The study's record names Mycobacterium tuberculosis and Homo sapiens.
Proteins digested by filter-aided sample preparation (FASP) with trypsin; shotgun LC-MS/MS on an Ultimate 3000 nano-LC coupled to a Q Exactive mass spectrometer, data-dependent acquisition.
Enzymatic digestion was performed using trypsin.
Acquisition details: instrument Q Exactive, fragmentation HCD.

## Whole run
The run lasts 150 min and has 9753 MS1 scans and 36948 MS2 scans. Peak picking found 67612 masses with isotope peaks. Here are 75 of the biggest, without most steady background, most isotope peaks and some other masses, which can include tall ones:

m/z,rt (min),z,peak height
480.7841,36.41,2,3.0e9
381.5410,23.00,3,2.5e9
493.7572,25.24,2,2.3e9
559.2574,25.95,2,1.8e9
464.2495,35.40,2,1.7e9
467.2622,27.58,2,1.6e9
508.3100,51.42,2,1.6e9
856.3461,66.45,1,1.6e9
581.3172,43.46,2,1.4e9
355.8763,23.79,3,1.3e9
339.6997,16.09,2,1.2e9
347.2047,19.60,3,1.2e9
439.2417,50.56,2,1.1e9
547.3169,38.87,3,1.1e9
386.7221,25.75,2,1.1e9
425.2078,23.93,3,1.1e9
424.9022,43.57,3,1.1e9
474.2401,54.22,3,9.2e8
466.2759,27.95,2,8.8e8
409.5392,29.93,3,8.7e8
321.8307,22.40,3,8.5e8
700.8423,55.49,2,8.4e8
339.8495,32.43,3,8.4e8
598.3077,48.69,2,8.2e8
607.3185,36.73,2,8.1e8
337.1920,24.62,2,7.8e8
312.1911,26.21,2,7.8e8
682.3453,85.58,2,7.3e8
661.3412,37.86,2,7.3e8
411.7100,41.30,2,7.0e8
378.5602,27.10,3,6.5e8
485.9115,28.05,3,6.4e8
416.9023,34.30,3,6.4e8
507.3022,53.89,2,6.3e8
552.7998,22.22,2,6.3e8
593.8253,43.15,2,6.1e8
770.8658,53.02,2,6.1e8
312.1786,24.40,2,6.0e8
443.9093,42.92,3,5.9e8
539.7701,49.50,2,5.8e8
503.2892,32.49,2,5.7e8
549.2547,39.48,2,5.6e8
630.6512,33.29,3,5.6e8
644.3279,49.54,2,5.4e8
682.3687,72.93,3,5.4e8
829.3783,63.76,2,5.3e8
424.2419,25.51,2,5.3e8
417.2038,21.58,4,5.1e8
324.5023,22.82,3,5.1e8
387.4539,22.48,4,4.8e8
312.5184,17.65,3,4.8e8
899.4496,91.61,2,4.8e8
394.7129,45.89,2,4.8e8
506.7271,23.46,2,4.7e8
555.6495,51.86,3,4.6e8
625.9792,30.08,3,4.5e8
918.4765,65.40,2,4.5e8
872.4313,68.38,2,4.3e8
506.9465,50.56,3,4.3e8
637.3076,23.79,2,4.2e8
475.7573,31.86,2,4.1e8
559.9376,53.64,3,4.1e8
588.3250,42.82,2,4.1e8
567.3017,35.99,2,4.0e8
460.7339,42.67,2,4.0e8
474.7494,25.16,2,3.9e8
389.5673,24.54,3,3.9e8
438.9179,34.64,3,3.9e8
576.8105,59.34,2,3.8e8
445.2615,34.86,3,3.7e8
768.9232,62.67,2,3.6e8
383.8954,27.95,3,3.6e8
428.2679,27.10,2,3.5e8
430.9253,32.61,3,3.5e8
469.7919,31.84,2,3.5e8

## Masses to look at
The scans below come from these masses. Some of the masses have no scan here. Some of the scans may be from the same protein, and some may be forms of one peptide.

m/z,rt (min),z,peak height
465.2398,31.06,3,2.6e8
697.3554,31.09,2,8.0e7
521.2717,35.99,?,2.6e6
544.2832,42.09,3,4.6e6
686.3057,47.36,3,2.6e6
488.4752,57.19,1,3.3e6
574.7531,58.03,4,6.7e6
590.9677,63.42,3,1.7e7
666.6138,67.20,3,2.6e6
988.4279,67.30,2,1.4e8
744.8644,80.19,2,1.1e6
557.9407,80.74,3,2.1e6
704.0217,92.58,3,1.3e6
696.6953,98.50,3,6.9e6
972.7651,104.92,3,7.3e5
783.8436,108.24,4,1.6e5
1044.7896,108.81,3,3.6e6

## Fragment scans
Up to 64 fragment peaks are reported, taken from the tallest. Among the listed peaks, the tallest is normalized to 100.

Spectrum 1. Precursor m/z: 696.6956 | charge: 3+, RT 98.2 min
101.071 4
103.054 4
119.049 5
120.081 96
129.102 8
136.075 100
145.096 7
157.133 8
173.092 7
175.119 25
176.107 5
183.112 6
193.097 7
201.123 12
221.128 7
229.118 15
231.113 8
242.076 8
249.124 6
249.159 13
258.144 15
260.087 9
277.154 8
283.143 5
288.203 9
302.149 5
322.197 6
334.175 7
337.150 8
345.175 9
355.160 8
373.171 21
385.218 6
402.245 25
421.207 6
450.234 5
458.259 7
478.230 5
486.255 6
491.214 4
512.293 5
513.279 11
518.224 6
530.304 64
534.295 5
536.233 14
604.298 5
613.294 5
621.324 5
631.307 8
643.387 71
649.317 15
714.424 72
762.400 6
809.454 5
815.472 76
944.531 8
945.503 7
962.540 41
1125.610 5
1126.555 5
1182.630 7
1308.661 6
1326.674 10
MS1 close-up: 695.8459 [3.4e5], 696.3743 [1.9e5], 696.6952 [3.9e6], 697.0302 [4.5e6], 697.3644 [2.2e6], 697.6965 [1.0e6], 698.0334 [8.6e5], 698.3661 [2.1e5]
Best candidate: IDSGLYLGSGYFTAIQNLR
Estimated confidence: near certain
Assignments:
- y1+, 175.119
- y2+, 288.203
- y3+, 402.245
- y4+, 530.304
- y5+, 643.387
- y5++, 322.197
- y6+, 714.424
- y7+, 815.472
- y8+, 962.540
- y9+, 1125.610
- y10+, 1182.630
- y12+, 1326.674
- b2+, 229.118
- b4+, 373.171
- b5+, 486.255
- b6+, 649.317
- b7+, 762.400
- y3-NH3+, 385.218
- y4-H2O+, 512.293
- y4-NH3+, 513.279
- y8-H2O+, 944.531
- y12-H2O+, 1308.661
- b4-H2O+, 355.160
- b6-H2O+, 631.307
- a2+, 201.123
- a4+, 345.175
- a5+, 458.259
- a6+, 621.324
- internal TA-CO, 145.096
- internal TA, 173.092
- internal FT-CO, 221.128
- internal FT-H2O, 231.113
- internal DSG-H2O, 242.076
- internal FT, 249.124
- internal LY-CO, 249.159
- internal SGL, 258.144
- internal DSG, 260.087
- internal LY, 277.154
- internal GLY, 334.175
- internal SGLY, 421.207
- immonium Q, 101.071
- immonium F, 120.081
- immonium Y, 136.075

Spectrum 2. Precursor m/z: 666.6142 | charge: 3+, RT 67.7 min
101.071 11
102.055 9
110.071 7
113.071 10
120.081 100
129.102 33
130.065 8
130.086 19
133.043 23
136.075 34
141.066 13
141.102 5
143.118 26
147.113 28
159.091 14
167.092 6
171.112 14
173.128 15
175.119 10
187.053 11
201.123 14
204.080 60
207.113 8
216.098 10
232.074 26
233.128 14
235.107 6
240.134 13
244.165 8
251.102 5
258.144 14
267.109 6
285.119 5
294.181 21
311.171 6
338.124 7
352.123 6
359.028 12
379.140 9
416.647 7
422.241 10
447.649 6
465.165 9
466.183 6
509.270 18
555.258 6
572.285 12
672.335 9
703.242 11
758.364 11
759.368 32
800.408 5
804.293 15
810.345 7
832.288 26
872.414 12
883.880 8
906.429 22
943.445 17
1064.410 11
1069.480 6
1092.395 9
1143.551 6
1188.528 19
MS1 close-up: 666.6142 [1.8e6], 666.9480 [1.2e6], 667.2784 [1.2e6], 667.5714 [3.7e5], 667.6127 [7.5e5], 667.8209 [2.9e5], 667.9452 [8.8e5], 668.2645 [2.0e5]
Best candidate: C(cam)AFSSQEPYFSYSGAFK plus a sodium ion in place of a proton (+21.982 Da), site not determined
Estimated confidence: very likely
Assignments:
- y1+, 147.113
- y2+, 294.181
- y4+, 422.241
- y5+, 509.270
- y6+, 672.335
- y7+, 759.368
- y8+, 906.429
- y9+, 1069.480
- y14++, 810.345
- y15++, 883.880
- b2+, 232.074
- b3+, 379.140
- b4+, 466.183
- b7+, 832.288
- b9+, 1092.395
- y1-H2O+, 129.102
- y1-NH3+, 130.086
- a1+, 133.043
- a2+, 204.080
- a7+, 804.293
- a9+, 1064.410
- internal FS-CO, 207.113
- internal SQ, 216.098
- internal FS, 235.107
- internal SY, 251.102
- immonium Q, 101.071
- immonium F, 120.081
- immonium Y, 136.075

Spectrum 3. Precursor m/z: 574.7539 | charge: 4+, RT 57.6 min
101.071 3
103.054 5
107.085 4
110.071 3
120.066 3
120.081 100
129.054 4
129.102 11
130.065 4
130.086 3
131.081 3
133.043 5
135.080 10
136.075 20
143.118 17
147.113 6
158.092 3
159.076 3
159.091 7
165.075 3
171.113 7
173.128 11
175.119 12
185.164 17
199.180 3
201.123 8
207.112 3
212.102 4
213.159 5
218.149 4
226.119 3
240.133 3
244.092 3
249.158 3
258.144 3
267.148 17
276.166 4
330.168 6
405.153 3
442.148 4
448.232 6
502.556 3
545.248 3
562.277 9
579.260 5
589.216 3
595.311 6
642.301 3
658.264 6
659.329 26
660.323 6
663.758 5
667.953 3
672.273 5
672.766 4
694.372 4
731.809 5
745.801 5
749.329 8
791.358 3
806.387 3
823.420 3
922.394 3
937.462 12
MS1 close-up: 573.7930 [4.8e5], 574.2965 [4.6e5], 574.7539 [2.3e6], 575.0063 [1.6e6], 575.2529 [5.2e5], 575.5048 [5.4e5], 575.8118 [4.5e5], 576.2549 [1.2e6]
Best candidate: FFSASC(cam)VPGADKGQFPNLC(cam)R plus a calcium ion in place of two protons (+37.947 Da), site not determined
Estimated confidence: toss-up
Assignments:
- y1+, 175.119
- y3+, 448.232
- y4+, 562.277
- y5+, 659.329
- y5++, 330.168
- y6+, 806.387
- y13++, 749.329
- y16++, 922.394
- y18+++, 667.953
- b14++, 745.801
- y1-NH3+, 158.092
- y4-NH3+, 545.248
- y5-NH3+, 642.301
- b13-H2O++, 672.766
- a2+, 267.148
- internal SA-CO, 131.081
- internal SA, 159.076
- internal PN, 212.102
- internal PGA, 226.119
- immonium Q, 101.071
- immonium F, 120.081
- immonium C(cam), 133.043

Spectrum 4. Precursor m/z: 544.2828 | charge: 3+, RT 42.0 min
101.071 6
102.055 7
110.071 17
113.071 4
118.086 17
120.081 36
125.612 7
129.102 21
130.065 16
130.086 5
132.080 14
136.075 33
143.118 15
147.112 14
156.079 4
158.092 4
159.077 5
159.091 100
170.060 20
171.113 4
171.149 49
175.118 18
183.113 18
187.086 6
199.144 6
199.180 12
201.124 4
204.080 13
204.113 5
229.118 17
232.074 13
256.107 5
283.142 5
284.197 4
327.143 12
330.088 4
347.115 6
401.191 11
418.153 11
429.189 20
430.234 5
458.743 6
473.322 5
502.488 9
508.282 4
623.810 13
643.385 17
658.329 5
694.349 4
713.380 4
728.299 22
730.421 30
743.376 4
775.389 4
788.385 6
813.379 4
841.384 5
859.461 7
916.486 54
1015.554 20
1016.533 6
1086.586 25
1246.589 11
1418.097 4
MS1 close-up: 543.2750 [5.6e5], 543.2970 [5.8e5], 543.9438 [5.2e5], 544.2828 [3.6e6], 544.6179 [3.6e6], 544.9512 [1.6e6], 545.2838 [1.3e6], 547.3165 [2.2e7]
Best candidate: VVWC(cam)AVGEQE(cam)LRK
Estimated confidence: toss-up
Assignments:
- y1+, 147.112
- y5+, 730.421
- y6+, 859.461
- y6++, 430.234
- y7+, 916.486
- y7++, 458.743
- y8+, 1015.554
- y8++, 508.282
- y9+, 1086.586
- y10++, 623.810
- b2+, 199.144
- y1-H2O+, 129.102
- y1-NH3+, 130.086
- y5-NH3+, 713.380
- a2+, 171.149
- internal WC(cam)A, 418.153
- immonium Q, 101.071
- immonium E, 102.055
- immonium W, 159.091

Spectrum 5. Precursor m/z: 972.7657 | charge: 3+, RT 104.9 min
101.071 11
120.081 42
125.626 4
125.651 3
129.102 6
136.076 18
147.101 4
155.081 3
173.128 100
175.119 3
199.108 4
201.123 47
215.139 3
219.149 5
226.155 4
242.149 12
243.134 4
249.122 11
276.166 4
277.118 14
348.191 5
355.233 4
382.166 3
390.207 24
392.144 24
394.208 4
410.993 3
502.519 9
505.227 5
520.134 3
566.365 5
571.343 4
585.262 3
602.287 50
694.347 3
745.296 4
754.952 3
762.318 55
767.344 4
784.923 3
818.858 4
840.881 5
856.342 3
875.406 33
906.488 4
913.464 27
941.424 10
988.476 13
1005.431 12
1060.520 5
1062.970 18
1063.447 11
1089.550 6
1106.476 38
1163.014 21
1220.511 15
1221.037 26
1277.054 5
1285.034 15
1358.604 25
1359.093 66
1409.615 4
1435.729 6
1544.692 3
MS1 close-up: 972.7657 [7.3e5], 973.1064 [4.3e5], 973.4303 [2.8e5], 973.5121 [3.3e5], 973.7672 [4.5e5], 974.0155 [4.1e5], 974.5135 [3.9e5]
Best candidate: TVFEDLSDEAERDEYELLC(cam)PDNTR
Estimated confidence: near certain
Assignments:
- y1+, 175.119
- y2+, 276.166
- y3+, 390.207
- y4+, 505.227
- y5+, 602.287
- y6+, 762.318
- y7+, 875.406
- y8+, 988.476
- y11+, 1409.615
- y13++, 840.881
- y16++, 1005.431
- y17++, 1062.970
- y18++, 1106.476
- y19++, 1163.014
- y20++, 1220.511
- y21++, 1285.034
- y22++, 1358.604
- b2+, 201.123
- b3+, 348.191
- b14++, 818.858
- y5-NH3+, 585.262
- y6-NH3+, 745.296
- a2+, 173.128
- internal EL-CO, 215.139
- internal EL, 243.134
- internal FE-CO, 249.122
- internal FE, 277.118
- internal FED, 392.144
- immonium F, 120.081
- immonium Y, 136.076

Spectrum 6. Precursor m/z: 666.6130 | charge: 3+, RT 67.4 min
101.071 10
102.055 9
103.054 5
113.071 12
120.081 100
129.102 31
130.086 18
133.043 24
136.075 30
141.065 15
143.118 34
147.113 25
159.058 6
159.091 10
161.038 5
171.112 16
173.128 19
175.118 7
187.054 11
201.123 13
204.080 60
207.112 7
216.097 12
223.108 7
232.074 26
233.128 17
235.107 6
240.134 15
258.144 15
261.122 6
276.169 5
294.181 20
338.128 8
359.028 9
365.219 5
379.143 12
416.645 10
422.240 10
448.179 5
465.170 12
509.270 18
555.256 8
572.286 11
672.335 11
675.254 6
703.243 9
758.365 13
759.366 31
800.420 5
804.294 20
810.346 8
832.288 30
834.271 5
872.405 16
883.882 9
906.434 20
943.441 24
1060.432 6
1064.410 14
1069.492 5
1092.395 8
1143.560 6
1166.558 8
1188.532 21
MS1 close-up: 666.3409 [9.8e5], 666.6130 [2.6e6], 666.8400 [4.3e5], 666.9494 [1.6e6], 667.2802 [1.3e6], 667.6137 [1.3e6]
Same precursor as scan 2 and at about the same time. The peaks in common include that scan's y4+, y5+, y6+, y7+, y8+, y9+, y14++ and y15++.
Best candidate: C(cam)AFSSQEPYFSYSGAFK and a sodium ion in place of a proton (+21.982 Da), position not fixed by the fragments
Estimated confidence: very likely
Assignments:
- y1+, 147.113
- y2+, 294.181
- y3+, 365.219
- y4+, 422.240
- y5+, 509.270
- y6+, 672.335
- y7+, 759.366
- y8+, 906.434
- y9+, 1069.492
- y10+, 1166.558
- y14++, 810.346
- y15++, 883.882
- b2+, 232.074
- b3+, 379.143
- b7+, 832.288
- b9+, 1092.395
- y1-H2O+, 129.102
- y1-NH3+, 130.086
- y2-H2O+, 276.169
- a1+, 133.043
- a2+, 204.080
- a7+, 804.294
- a9+, 1064.410
- internal FS-CO, 207.112
- internal SQ, 216.097
- internal PY-CO, 233.128
- internal FS, 235.107
- internal PY, 261.122
- immonium Q, 101.071
- immonium F, 120.081
- immonium Y, 136.075

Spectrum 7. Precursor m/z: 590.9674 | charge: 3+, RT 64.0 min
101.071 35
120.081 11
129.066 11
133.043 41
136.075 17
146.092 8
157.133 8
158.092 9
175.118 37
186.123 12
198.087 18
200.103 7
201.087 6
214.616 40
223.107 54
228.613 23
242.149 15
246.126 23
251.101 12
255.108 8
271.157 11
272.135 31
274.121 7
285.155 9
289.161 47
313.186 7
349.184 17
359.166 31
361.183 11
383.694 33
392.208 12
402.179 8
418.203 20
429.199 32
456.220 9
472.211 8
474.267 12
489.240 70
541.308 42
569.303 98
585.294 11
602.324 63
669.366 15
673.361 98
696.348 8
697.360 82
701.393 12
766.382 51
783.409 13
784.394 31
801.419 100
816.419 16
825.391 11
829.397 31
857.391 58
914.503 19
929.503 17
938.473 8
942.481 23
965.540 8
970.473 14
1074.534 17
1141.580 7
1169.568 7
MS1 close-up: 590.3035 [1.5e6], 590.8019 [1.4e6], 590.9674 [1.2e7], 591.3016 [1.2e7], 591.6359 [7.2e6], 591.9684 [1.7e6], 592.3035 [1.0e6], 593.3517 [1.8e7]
Best candidate: RDSPIQC(cam)IQAIAENR
Estimated confidence: near certain
Assignments:
- y1+, 175.118
- y2+, 289.161
- y3+, 418.203
- y4+, 489.240
- y5+, 602.324
- y6+, 673.361
- y7+, 801.419
- y8+, 914.503
- y9+, 1074.534
- b2+, 272.135
- b3+, 359.166
- b4+, 456.220
- b4++, 228.613
- b5+, 569.303
- b5++, 285.155
- b6+, 697.360
- b6++, 349.184
- b7+, 857.391
- b7++, 429.199
- b8+, 970.473
- b10+, 1169.568
- b10++, 585.294
- y1-NH3+, 158.092
- y4-NH3+, 472.211
- y7-H2O+, 783.409
- y7-NH3+, 784.394
- y7-H2O++, 392.208
- b2-NH3+, 255.108
- a5+, 541.308
- a6+, 669.366
- a7+, 829.397
- a8+, 942.481
- a10+, 1141.580
- internal QA, 200.103
- internal AE, 201.087
- internal IQ, 242.149
- internal C(cam)I-CO, 246.126
- internal C(cam)I, 274.121
- internal IQA, 313.186
- internal IQC(cam), 402.179
- immonium Q, 101.071
- immonium C(cam), 133.043

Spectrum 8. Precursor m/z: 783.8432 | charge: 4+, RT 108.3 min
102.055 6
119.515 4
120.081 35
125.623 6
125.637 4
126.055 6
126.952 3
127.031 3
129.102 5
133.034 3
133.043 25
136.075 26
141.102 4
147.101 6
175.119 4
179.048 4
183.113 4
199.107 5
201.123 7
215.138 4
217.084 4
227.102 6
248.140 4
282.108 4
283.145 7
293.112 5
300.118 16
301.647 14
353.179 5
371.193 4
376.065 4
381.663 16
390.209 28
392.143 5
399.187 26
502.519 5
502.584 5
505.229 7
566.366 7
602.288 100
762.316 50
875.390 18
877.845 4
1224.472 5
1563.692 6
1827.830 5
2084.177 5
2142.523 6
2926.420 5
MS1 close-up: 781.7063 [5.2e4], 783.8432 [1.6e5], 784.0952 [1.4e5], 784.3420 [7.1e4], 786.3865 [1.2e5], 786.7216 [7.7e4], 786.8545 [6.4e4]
Against scan 5, this peptide measures about 216.07 Da heavier. The peaks in common include that scan's y1+, y3+, y4+, y5+, y6+ and y7+.
Best candidate: ESTVFEDLSDEAERDEYELLC(cam)PDNTR
Estimated confidence: very likely
Assignments:
- y1+, 175.119
- y3+, 390.209
- y4+, 505.229
- y5+, 602.288
- y5++, 301.647
- y6+, 762.316
- y6++, 381.663
- y7+, 875.390
- b2+, 217.084
- b3-H2O+, 300.118
- b4-H2O+, 399.187
- a1+, 102.055
- internal TV-H2O, 183.113
- internal TV, 201.123
- internal EY, 293.112
- internal FED, 392.143
- immonium F, 120.081
- immonium C(cam), 133.043
- immonium Y, 136.075

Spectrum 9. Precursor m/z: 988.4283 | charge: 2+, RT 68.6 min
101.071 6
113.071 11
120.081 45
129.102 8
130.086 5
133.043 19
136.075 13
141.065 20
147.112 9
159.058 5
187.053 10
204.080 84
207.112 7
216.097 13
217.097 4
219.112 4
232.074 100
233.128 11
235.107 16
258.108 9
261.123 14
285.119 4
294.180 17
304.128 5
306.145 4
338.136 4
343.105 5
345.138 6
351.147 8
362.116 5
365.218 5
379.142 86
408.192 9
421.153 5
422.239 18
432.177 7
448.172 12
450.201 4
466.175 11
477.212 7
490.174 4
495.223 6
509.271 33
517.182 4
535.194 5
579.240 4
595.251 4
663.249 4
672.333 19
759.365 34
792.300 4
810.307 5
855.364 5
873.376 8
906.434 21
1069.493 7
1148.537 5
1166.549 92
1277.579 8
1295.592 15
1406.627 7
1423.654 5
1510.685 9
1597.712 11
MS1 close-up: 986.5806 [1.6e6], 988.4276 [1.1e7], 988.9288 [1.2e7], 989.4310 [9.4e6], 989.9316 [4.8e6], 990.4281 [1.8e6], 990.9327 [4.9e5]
Against scan 6, this peptide measures about 21.98 Da lighter. Recurring here: scan 6's y3+, y4+, y5+, y6+, y7+, y8+, y9+ and y10+. Shifted by that mass: scan 6's b7+ to 810.307.
Best candidate: C(cam)AFSSQEPYFSYSGAFK
Estimated confidence: near certain
Assignments:
- y1+, 147.112
- y2+, 294.180
- y3+, 365.218
- y4+, 422.239
- y5+, 509.271
- y6+, 672.333
- y7+, 759.365
- y8+, 906.434
- y9+, 1069.493
- y10+, 1166.549
- y11+, 1295.592
- y12+, 1423.654
- y13+, 1510.685
- y14+, 1597.712
- b2+, 232.074
- b3+, 379.142
- b4+, 466.175
- b7+, 810.307
- y1-H2O+, 129.102
- y1-NH3+, 130.086
- y10-H2O+, 1148.537
- y11-H2O+, 1277.579
- y12-NH3+, 1406.627
- b5-H2O+, 535.194
- b6-H2O+, 663.249
- b7-H2O+, 792.300
- a1+, 133.043
- a2+, 204.080
- a3+, 351.147
- internal FS-CO, 207.112
- internal SQ, 216.097
- internal FS-H2O, 217.097
- internal AF, 219.112
- internal PY-CO, 233.128
- internal FS, 235.107
- internal QE, 258.108
- internal PY, 261.123
- internal AFS, 306.145
- internal SYS, 338.136
- internal SQE, 345.138
- internal PYF, 408.192
- internal PYFS, 495.223
- immonium Q, 101.071
- immonium F, 120.081
- immonium Y, 136.075

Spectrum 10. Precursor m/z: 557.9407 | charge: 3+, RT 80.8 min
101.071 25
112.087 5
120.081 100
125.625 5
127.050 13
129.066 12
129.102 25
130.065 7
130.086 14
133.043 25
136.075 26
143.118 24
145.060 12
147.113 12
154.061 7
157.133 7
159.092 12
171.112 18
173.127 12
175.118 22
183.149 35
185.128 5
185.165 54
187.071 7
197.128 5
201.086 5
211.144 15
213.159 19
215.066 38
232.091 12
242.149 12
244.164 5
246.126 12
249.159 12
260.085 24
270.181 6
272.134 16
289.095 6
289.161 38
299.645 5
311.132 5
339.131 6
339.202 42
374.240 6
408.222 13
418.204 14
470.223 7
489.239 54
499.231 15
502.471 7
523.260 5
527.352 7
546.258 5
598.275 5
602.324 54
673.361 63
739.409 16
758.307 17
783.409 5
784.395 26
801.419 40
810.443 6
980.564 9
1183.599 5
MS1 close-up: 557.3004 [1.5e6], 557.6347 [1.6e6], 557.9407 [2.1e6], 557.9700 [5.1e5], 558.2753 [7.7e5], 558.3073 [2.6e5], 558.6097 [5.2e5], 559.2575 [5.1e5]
Against scan 7, the neutral mass is about 99.08 Da lighter. The peaks in common include scan 7's y1+, y2+, y3+, y4+, y5+, y6+ and y7+. Moved by the same mass: scan 7's b3+ to 260.085 (b2+ here), b5+ to 470.223 (b4+ here), b6+ to 598.275 (b5+ here), b7+ to 758.307 (b6+ here).
Best candidate: (cam)-DSPIQC(cam)IQAIAENR
Estimated confidence: toss-up
Not ruled out: D(cam)SPIQC(cam)IQAIAENR (long shot)
Positional isomers that this scan does not fully resolve.
Assignments, taking the likeliest candidate:
- y1+, 175.118
- y2+, 289.161
- y3+, 418.204
- y4+, 489.239
- y5+, 602.324
- y6+, 673.361
- y7+, 801.419
- b2+, 260.085
- b4+, 470.223
- b5+, 598.275
- b6+, 758.307
- y2-NH3+, 272.134
- y7-H2O+, 783.409
- y7-NH3+, 784.395
- b3-H2O+, 339.131
- a1+, 145.060
- a2+, 232.091
- internal PIQ, 339.202
- internal PIQC(cam), 499.231
- immonium Q, 101.071
- immonium R-NH3, 112.087
- immonium C(cam), 133.043

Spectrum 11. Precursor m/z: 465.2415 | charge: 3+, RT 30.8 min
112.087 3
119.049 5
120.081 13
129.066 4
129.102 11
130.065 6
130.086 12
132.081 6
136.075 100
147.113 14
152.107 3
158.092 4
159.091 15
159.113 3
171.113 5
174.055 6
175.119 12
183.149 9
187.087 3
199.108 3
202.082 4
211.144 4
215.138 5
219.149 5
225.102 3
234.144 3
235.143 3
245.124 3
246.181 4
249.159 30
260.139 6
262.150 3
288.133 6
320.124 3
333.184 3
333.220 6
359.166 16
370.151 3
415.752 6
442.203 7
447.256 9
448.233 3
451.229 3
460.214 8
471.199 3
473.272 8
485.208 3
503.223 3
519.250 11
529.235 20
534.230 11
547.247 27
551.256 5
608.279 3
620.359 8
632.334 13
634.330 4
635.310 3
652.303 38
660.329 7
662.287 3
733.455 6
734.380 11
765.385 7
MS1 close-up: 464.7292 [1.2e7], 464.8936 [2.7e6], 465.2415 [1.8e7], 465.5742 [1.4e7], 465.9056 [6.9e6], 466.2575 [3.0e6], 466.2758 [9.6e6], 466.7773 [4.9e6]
Best candidate: RSDTSLTWNSVK
Estimated confidence: near certain
Assignments:
- y1+, 147.113
- y2+, 246.181
- y4+, 447.256
- y6+, 734.380
- b3+, 359.166
- b4+, 460.214
- b5+, 547.247
- b6+, 660.329
- y1-H2O+, 129.102
- y1-NH3+, 130.086
- b4-H2O+, 442.203
- b5-H2O+, 529.235
- a5+, 519.250
- a6+, 632.334
- immonium R-NH3, 112.087
- immonium W, 159.091

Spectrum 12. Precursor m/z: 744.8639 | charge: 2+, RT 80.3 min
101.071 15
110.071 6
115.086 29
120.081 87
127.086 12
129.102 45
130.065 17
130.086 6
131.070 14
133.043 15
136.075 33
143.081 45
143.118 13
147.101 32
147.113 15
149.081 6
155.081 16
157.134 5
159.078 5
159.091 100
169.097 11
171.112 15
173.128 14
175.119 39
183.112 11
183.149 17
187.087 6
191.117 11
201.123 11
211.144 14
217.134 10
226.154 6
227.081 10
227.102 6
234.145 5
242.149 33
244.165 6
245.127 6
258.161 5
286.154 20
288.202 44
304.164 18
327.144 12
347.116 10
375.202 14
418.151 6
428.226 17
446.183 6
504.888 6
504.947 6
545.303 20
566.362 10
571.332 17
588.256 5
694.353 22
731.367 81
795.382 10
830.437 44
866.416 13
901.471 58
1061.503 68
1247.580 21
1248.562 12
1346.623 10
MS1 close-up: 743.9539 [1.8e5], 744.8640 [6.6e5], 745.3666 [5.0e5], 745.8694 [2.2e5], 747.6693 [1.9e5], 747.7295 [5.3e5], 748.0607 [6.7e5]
Best candidate: (carb)-VVWC(cam)AVGEQELR
Estimated confidence: very likely
Assignments:
- y1+, 175.119
- y2+, 288.202
- y4+, 545.303
- y6+, 731.367
- y7+, 830.437
- y8+, 901.471
- y9+, 1061.503
- y10+, 1247.580
- b1+, 143.081
- b2+, 242.149
- b3+, 428.226
- b4+, 588.256
- a1+, 115.086
- internal AV-CO, 143.118
- internal AV, 171.112
- internal VW-CO, 258.161
- internal VW, 286.154
- internal WC(cam), 347.116
- internal WC(cam)A, 418.151
- internal VWC(cam), 446.183
- immonium Q, 101.071
- immonium C(cam), 133.043
- immonium W, 159.091

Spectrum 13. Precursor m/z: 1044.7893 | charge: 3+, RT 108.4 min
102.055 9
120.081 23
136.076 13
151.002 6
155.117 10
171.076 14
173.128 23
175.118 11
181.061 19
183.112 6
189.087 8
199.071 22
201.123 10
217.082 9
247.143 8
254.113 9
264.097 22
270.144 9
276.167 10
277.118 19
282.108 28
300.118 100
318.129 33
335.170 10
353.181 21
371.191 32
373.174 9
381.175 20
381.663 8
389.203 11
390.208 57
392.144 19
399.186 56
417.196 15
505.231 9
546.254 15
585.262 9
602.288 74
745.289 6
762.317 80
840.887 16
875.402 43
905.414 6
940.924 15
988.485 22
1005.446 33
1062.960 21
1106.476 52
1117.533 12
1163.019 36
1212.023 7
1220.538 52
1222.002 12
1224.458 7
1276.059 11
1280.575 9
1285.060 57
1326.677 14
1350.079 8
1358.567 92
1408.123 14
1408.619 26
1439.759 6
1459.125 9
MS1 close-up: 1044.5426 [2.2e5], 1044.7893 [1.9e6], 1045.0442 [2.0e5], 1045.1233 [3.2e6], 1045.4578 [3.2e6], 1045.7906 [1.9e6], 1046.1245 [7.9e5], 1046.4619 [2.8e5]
The same neutral mass as scan 8, in a different charge state and at about the same time. The peaks in common include scan 8's b2+, y1+, y3+, y4+, y5+, y6+, y6++ and y7+.
Best candidate: ESTVFEDLSDEAERDEYELLC(cam)PDNTR
Estimated confidence: near certain
Assignments:
- y1+, 175.118
- y2+, 276.167
- y3+, 390.208
- y4+, 505.231
- y5+, 602.288
- y6+, 762.317
- y6++, 381.663
- y7+, 875.402
- y8+, 988.485
- y9+, 1117.533
- y13++, 840.887
- y14++, 905.414
- y15++, 940.924
- y16++, 1005.446
- y17++, 1062.960
- y18++, 1106.476
- y19++, 1163.019
- y20++, 1220.538
- y21++, 1285.060
- y23++, 1408.123
- b2+, 217.082
- b3+, 318.129
- b4+, 417.196
- y5-NH3+, 585.262
- y6-NH3+, 745.289
- y20-NH3++, 1212.023
- y21-H2O++, 1276.059
- y22-NH3++, 1350.079
- b2-H2O+, 199.071
- b3-H2O+, 300.118
- b4-H2O+, 399.186
- b5-H2O+, 546.254
- a1+, 102.055
- a2+, 189.087
- a4+, 389.203
- internal TV-CO, 173.128
- internal TV-H2O, 183.112
- internal TV, 201.123
- internal VF, 247.143
- internal FE, 277.118
- internal FED, 392.144
- immonium F, 120.081
- immonium Y, 136.076
- y23++ isotope, 1408.619

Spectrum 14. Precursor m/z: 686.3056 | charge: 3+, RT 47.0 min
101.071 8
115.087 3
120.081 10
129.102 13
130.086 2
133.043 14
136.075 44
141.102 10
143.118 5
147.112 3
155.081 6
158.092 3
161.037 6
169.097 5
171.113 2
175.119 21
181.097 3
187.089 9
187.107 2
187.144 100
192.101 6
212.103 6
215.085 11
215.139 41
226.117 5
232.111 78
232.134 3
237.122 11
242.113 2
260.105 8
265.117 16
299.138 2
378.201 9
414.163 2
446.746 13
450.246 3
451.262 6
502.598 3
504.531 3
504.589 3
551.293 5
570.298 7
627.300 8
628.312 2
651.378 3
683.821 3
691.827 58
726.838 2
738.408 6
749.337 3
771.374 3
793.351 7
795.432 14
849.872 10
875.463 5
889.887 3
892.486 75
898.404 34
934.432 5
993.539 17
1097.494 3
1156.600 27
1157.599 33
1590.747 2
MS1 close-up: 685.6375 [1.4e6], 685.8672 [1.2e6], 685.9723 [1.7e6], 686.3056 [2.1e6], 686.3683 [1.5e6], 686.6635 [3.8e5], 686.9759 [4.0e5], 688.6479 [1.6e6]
Best candidate: C(cam)VPNSN(deam)ERYYGYTGAFR via the M+2 peak
Estimated confidence: very likely
Assignments:
- y1+, 175.119
- y4+, 450.246
- y5+, 551.293
- y7+, 771.374
- y8+, 934.432
- y9+, 1097.494
- y10++, 627.300
- y11++, 691.827
- y12++, 749.337
- y14++, 849.872
- y15++, 898.404
- b2+, 260.105
- y1-NH3+, 158.092
- y15-NH3++, 889.887
- a1+, 133.043
- a2+, 232.111
- internal PNSN(deam), 414.163
- immonium F, 120.081
- immonium Y, 136.075

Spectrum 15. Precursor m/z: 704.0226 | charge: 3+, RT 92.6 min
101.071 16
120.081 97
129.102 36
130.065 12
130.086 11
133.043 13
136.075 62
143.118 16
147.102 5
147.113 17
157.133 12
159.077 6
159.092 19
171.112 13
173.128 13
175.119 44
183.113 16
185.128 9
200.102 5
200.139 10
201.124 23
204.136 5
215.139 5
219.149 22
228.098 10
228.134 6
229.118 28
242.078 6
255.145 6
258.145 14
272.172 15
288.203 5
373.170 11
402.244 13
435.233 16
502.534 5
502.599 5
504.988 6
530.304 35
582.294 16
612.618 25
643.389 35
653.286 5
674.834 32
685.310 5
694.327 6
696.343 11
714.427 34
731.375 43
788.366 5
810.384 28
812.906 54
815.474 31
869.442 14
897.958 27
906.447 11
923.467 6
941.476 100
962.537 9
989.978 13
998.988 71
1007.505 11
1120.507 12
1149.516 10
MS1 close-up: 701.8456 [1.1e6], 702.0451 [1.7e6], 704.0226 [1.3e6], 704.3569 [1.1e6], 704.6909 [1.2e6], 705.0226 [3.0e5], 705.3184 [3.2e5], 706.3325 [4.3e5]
Best candidate: none found

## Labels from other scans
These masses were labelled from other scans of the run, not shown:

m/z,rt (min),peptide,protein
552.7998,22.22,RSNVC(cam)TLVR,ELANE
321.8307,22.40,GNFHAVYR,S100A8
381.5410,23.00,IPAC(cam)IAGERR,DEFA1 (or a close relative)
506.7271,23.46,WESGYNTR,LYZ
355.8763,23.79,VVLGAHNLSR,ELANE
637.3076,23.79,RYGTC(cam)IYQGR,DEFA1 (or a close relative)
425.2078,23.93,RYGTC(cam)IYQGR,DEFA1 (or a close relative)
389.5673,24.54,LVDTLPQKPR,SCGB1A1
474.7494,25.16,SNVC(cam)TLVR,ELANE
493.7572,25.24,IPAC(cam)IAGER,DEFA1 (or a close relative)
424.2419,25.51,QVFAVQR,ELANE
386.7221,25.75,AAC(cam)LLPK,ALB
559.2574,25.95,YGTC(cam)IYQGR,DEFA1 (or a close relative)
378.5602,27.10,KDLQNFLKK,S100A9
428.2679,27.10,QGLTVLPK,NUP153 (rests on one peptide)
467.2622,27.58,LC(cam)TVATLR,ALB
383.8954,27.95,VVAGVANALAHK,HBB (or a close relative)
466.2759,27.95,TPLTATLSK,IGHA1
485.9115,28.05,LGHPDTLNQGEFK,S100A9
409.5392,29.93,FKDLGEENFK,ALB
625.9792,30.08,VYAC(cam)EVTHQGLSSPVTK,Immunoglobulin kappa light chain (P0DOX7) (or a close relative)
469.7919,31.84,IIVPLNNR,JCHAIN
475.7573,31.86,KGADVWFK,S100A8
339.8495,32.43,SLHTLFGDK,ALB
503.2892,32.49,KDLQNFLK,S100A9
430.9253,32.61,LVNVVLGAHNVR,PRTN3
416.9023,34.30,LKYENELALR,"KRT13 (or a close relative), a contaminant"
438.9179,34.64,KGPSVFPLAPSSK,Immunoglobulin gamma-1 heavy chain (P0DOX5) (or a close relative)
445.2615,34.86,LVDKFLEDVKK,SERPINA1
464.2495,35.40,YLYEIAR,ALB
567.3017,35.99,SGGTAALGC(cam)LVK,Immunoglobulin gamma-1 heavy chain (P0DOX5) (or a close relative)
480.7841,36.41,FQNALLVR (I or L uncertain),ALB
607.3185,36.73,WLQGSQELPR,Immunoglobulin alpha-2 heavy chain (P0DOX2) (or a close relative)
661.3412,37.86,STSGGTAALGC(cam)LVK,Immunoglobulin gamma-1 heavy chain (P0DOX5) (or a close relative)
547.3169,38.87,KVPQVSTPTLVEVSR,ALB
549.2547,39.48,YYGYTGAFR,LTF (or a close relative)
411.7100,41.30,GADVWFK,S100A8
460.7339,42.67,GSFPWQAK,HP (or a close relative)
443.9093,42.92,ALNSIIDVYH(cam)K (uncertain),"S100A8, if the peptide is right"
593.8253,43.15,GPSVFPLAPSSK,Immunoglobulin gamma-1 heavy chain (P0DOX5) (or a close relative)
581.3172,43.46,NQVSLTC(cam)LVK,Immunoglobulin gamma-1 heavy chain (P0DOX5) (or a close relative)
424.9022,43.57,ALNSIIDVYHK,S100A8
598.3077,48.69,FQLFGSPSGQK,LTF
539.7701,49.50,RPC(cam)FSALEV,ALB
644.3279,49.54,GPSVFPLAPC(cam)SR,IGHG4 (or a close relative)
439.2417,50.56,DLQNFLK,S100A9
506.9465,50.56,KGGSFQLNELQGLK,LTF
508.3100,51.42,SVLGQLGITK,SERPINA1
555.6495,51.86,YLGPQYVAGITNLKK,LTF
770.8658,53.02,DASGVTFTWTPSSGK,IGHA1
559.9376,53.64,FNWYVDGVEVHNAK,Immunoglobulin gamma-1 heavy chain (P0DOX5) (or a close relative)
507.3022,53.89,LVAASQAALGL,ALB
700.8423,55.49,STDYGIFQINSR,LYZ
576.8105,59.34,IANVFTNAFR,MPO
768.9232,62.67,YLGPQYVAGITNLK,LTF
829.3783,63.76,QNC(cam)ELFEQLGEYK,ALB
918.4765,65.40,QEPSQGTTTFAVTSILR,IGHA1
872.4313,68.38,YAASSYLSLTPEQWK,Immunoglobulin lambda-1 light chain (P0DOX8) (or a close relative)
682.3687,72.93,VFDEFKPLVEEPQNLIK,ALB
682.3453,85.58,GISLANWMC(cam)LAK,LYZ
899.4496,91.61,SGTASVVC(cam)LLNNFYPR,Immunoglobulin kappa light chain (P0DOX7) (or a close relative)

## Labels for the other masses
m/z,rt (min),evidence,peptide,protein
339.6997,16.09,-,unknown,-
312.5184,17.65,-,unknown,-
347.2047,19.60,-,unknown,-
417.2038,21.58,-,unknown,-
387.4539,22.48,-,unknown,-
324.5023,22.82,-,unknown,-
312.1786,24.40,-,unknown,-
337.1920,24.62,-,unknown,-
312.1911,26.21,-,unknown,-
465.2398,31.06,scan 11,RSDTSLTWNSVK,LTF
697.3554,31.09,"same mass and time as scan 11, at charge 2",RSDTSLTWNSVK,LTF
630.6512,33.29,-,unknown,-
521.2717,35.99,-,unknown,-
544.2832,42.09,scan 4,VVWC(cam)AVGEQE(cam)LRK (uncertain),"LTF, if the peptide is right"
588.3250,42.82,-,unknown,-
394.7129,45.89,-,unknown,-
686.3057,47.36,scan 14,C(cam)VPNSN(deam)ERYYGYTGAFR via the M+2 peak,LTF
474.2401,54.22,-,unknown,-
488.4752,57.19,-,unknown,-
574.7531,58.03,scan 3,"FFSASC(cam)VPGADKGQFPNLC(cam)R and a calcium ion in place of two protons (+37.947 Da), position not fixed by the fragments (only a guess)","LTF, if the peptide is right"
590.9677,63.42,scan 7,RDSPIQC(cam)IQAIAENR,LTF
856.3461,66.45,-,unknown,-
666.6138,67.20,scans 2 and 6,"C(cam)AFSSQEPYFSYSGAFK, carrying a sodium ion in place of a proton (+21.982 Da) at an undetermined site",LTF
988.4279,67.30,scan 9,C(cam)AFSSQEPYFSYSGAFK,LTF
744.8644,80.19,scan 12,(carb)-VVWC(cam)AVGEQELR,LTF
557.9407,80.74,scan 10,(cam)-DSPIQC(cam)IQAIAENR (uncertain),"LTF, if the peptide is right"
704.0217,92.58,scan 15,unknown,-
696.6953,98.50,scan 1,IDSGLYLGSGYFTAIQNLR,LTF
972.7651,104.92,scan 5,TVFEDLSDEAERDEYELLC(cam)PDNTR,LTF
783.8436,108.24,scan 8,ESTVFEDLSDEAERDEYELLC(cam)PDNTR,LTF
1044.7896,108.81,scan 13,ESTVFEDLSDEAERDEYELLC(cam)PDNTR,LTF

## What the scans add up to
- Scans 1, 2, 5, 6, 7, 8, 9, 11, 12, 13 and 14: 8 peptides of Lactotransferrin (LTF, P02788). These scans cover residues 58-72, 200-216, 230-255, 333-351, 364-375, 462-473 and 536-552 of its 710 residues. Scans 3, 4 and 10 may belong here too.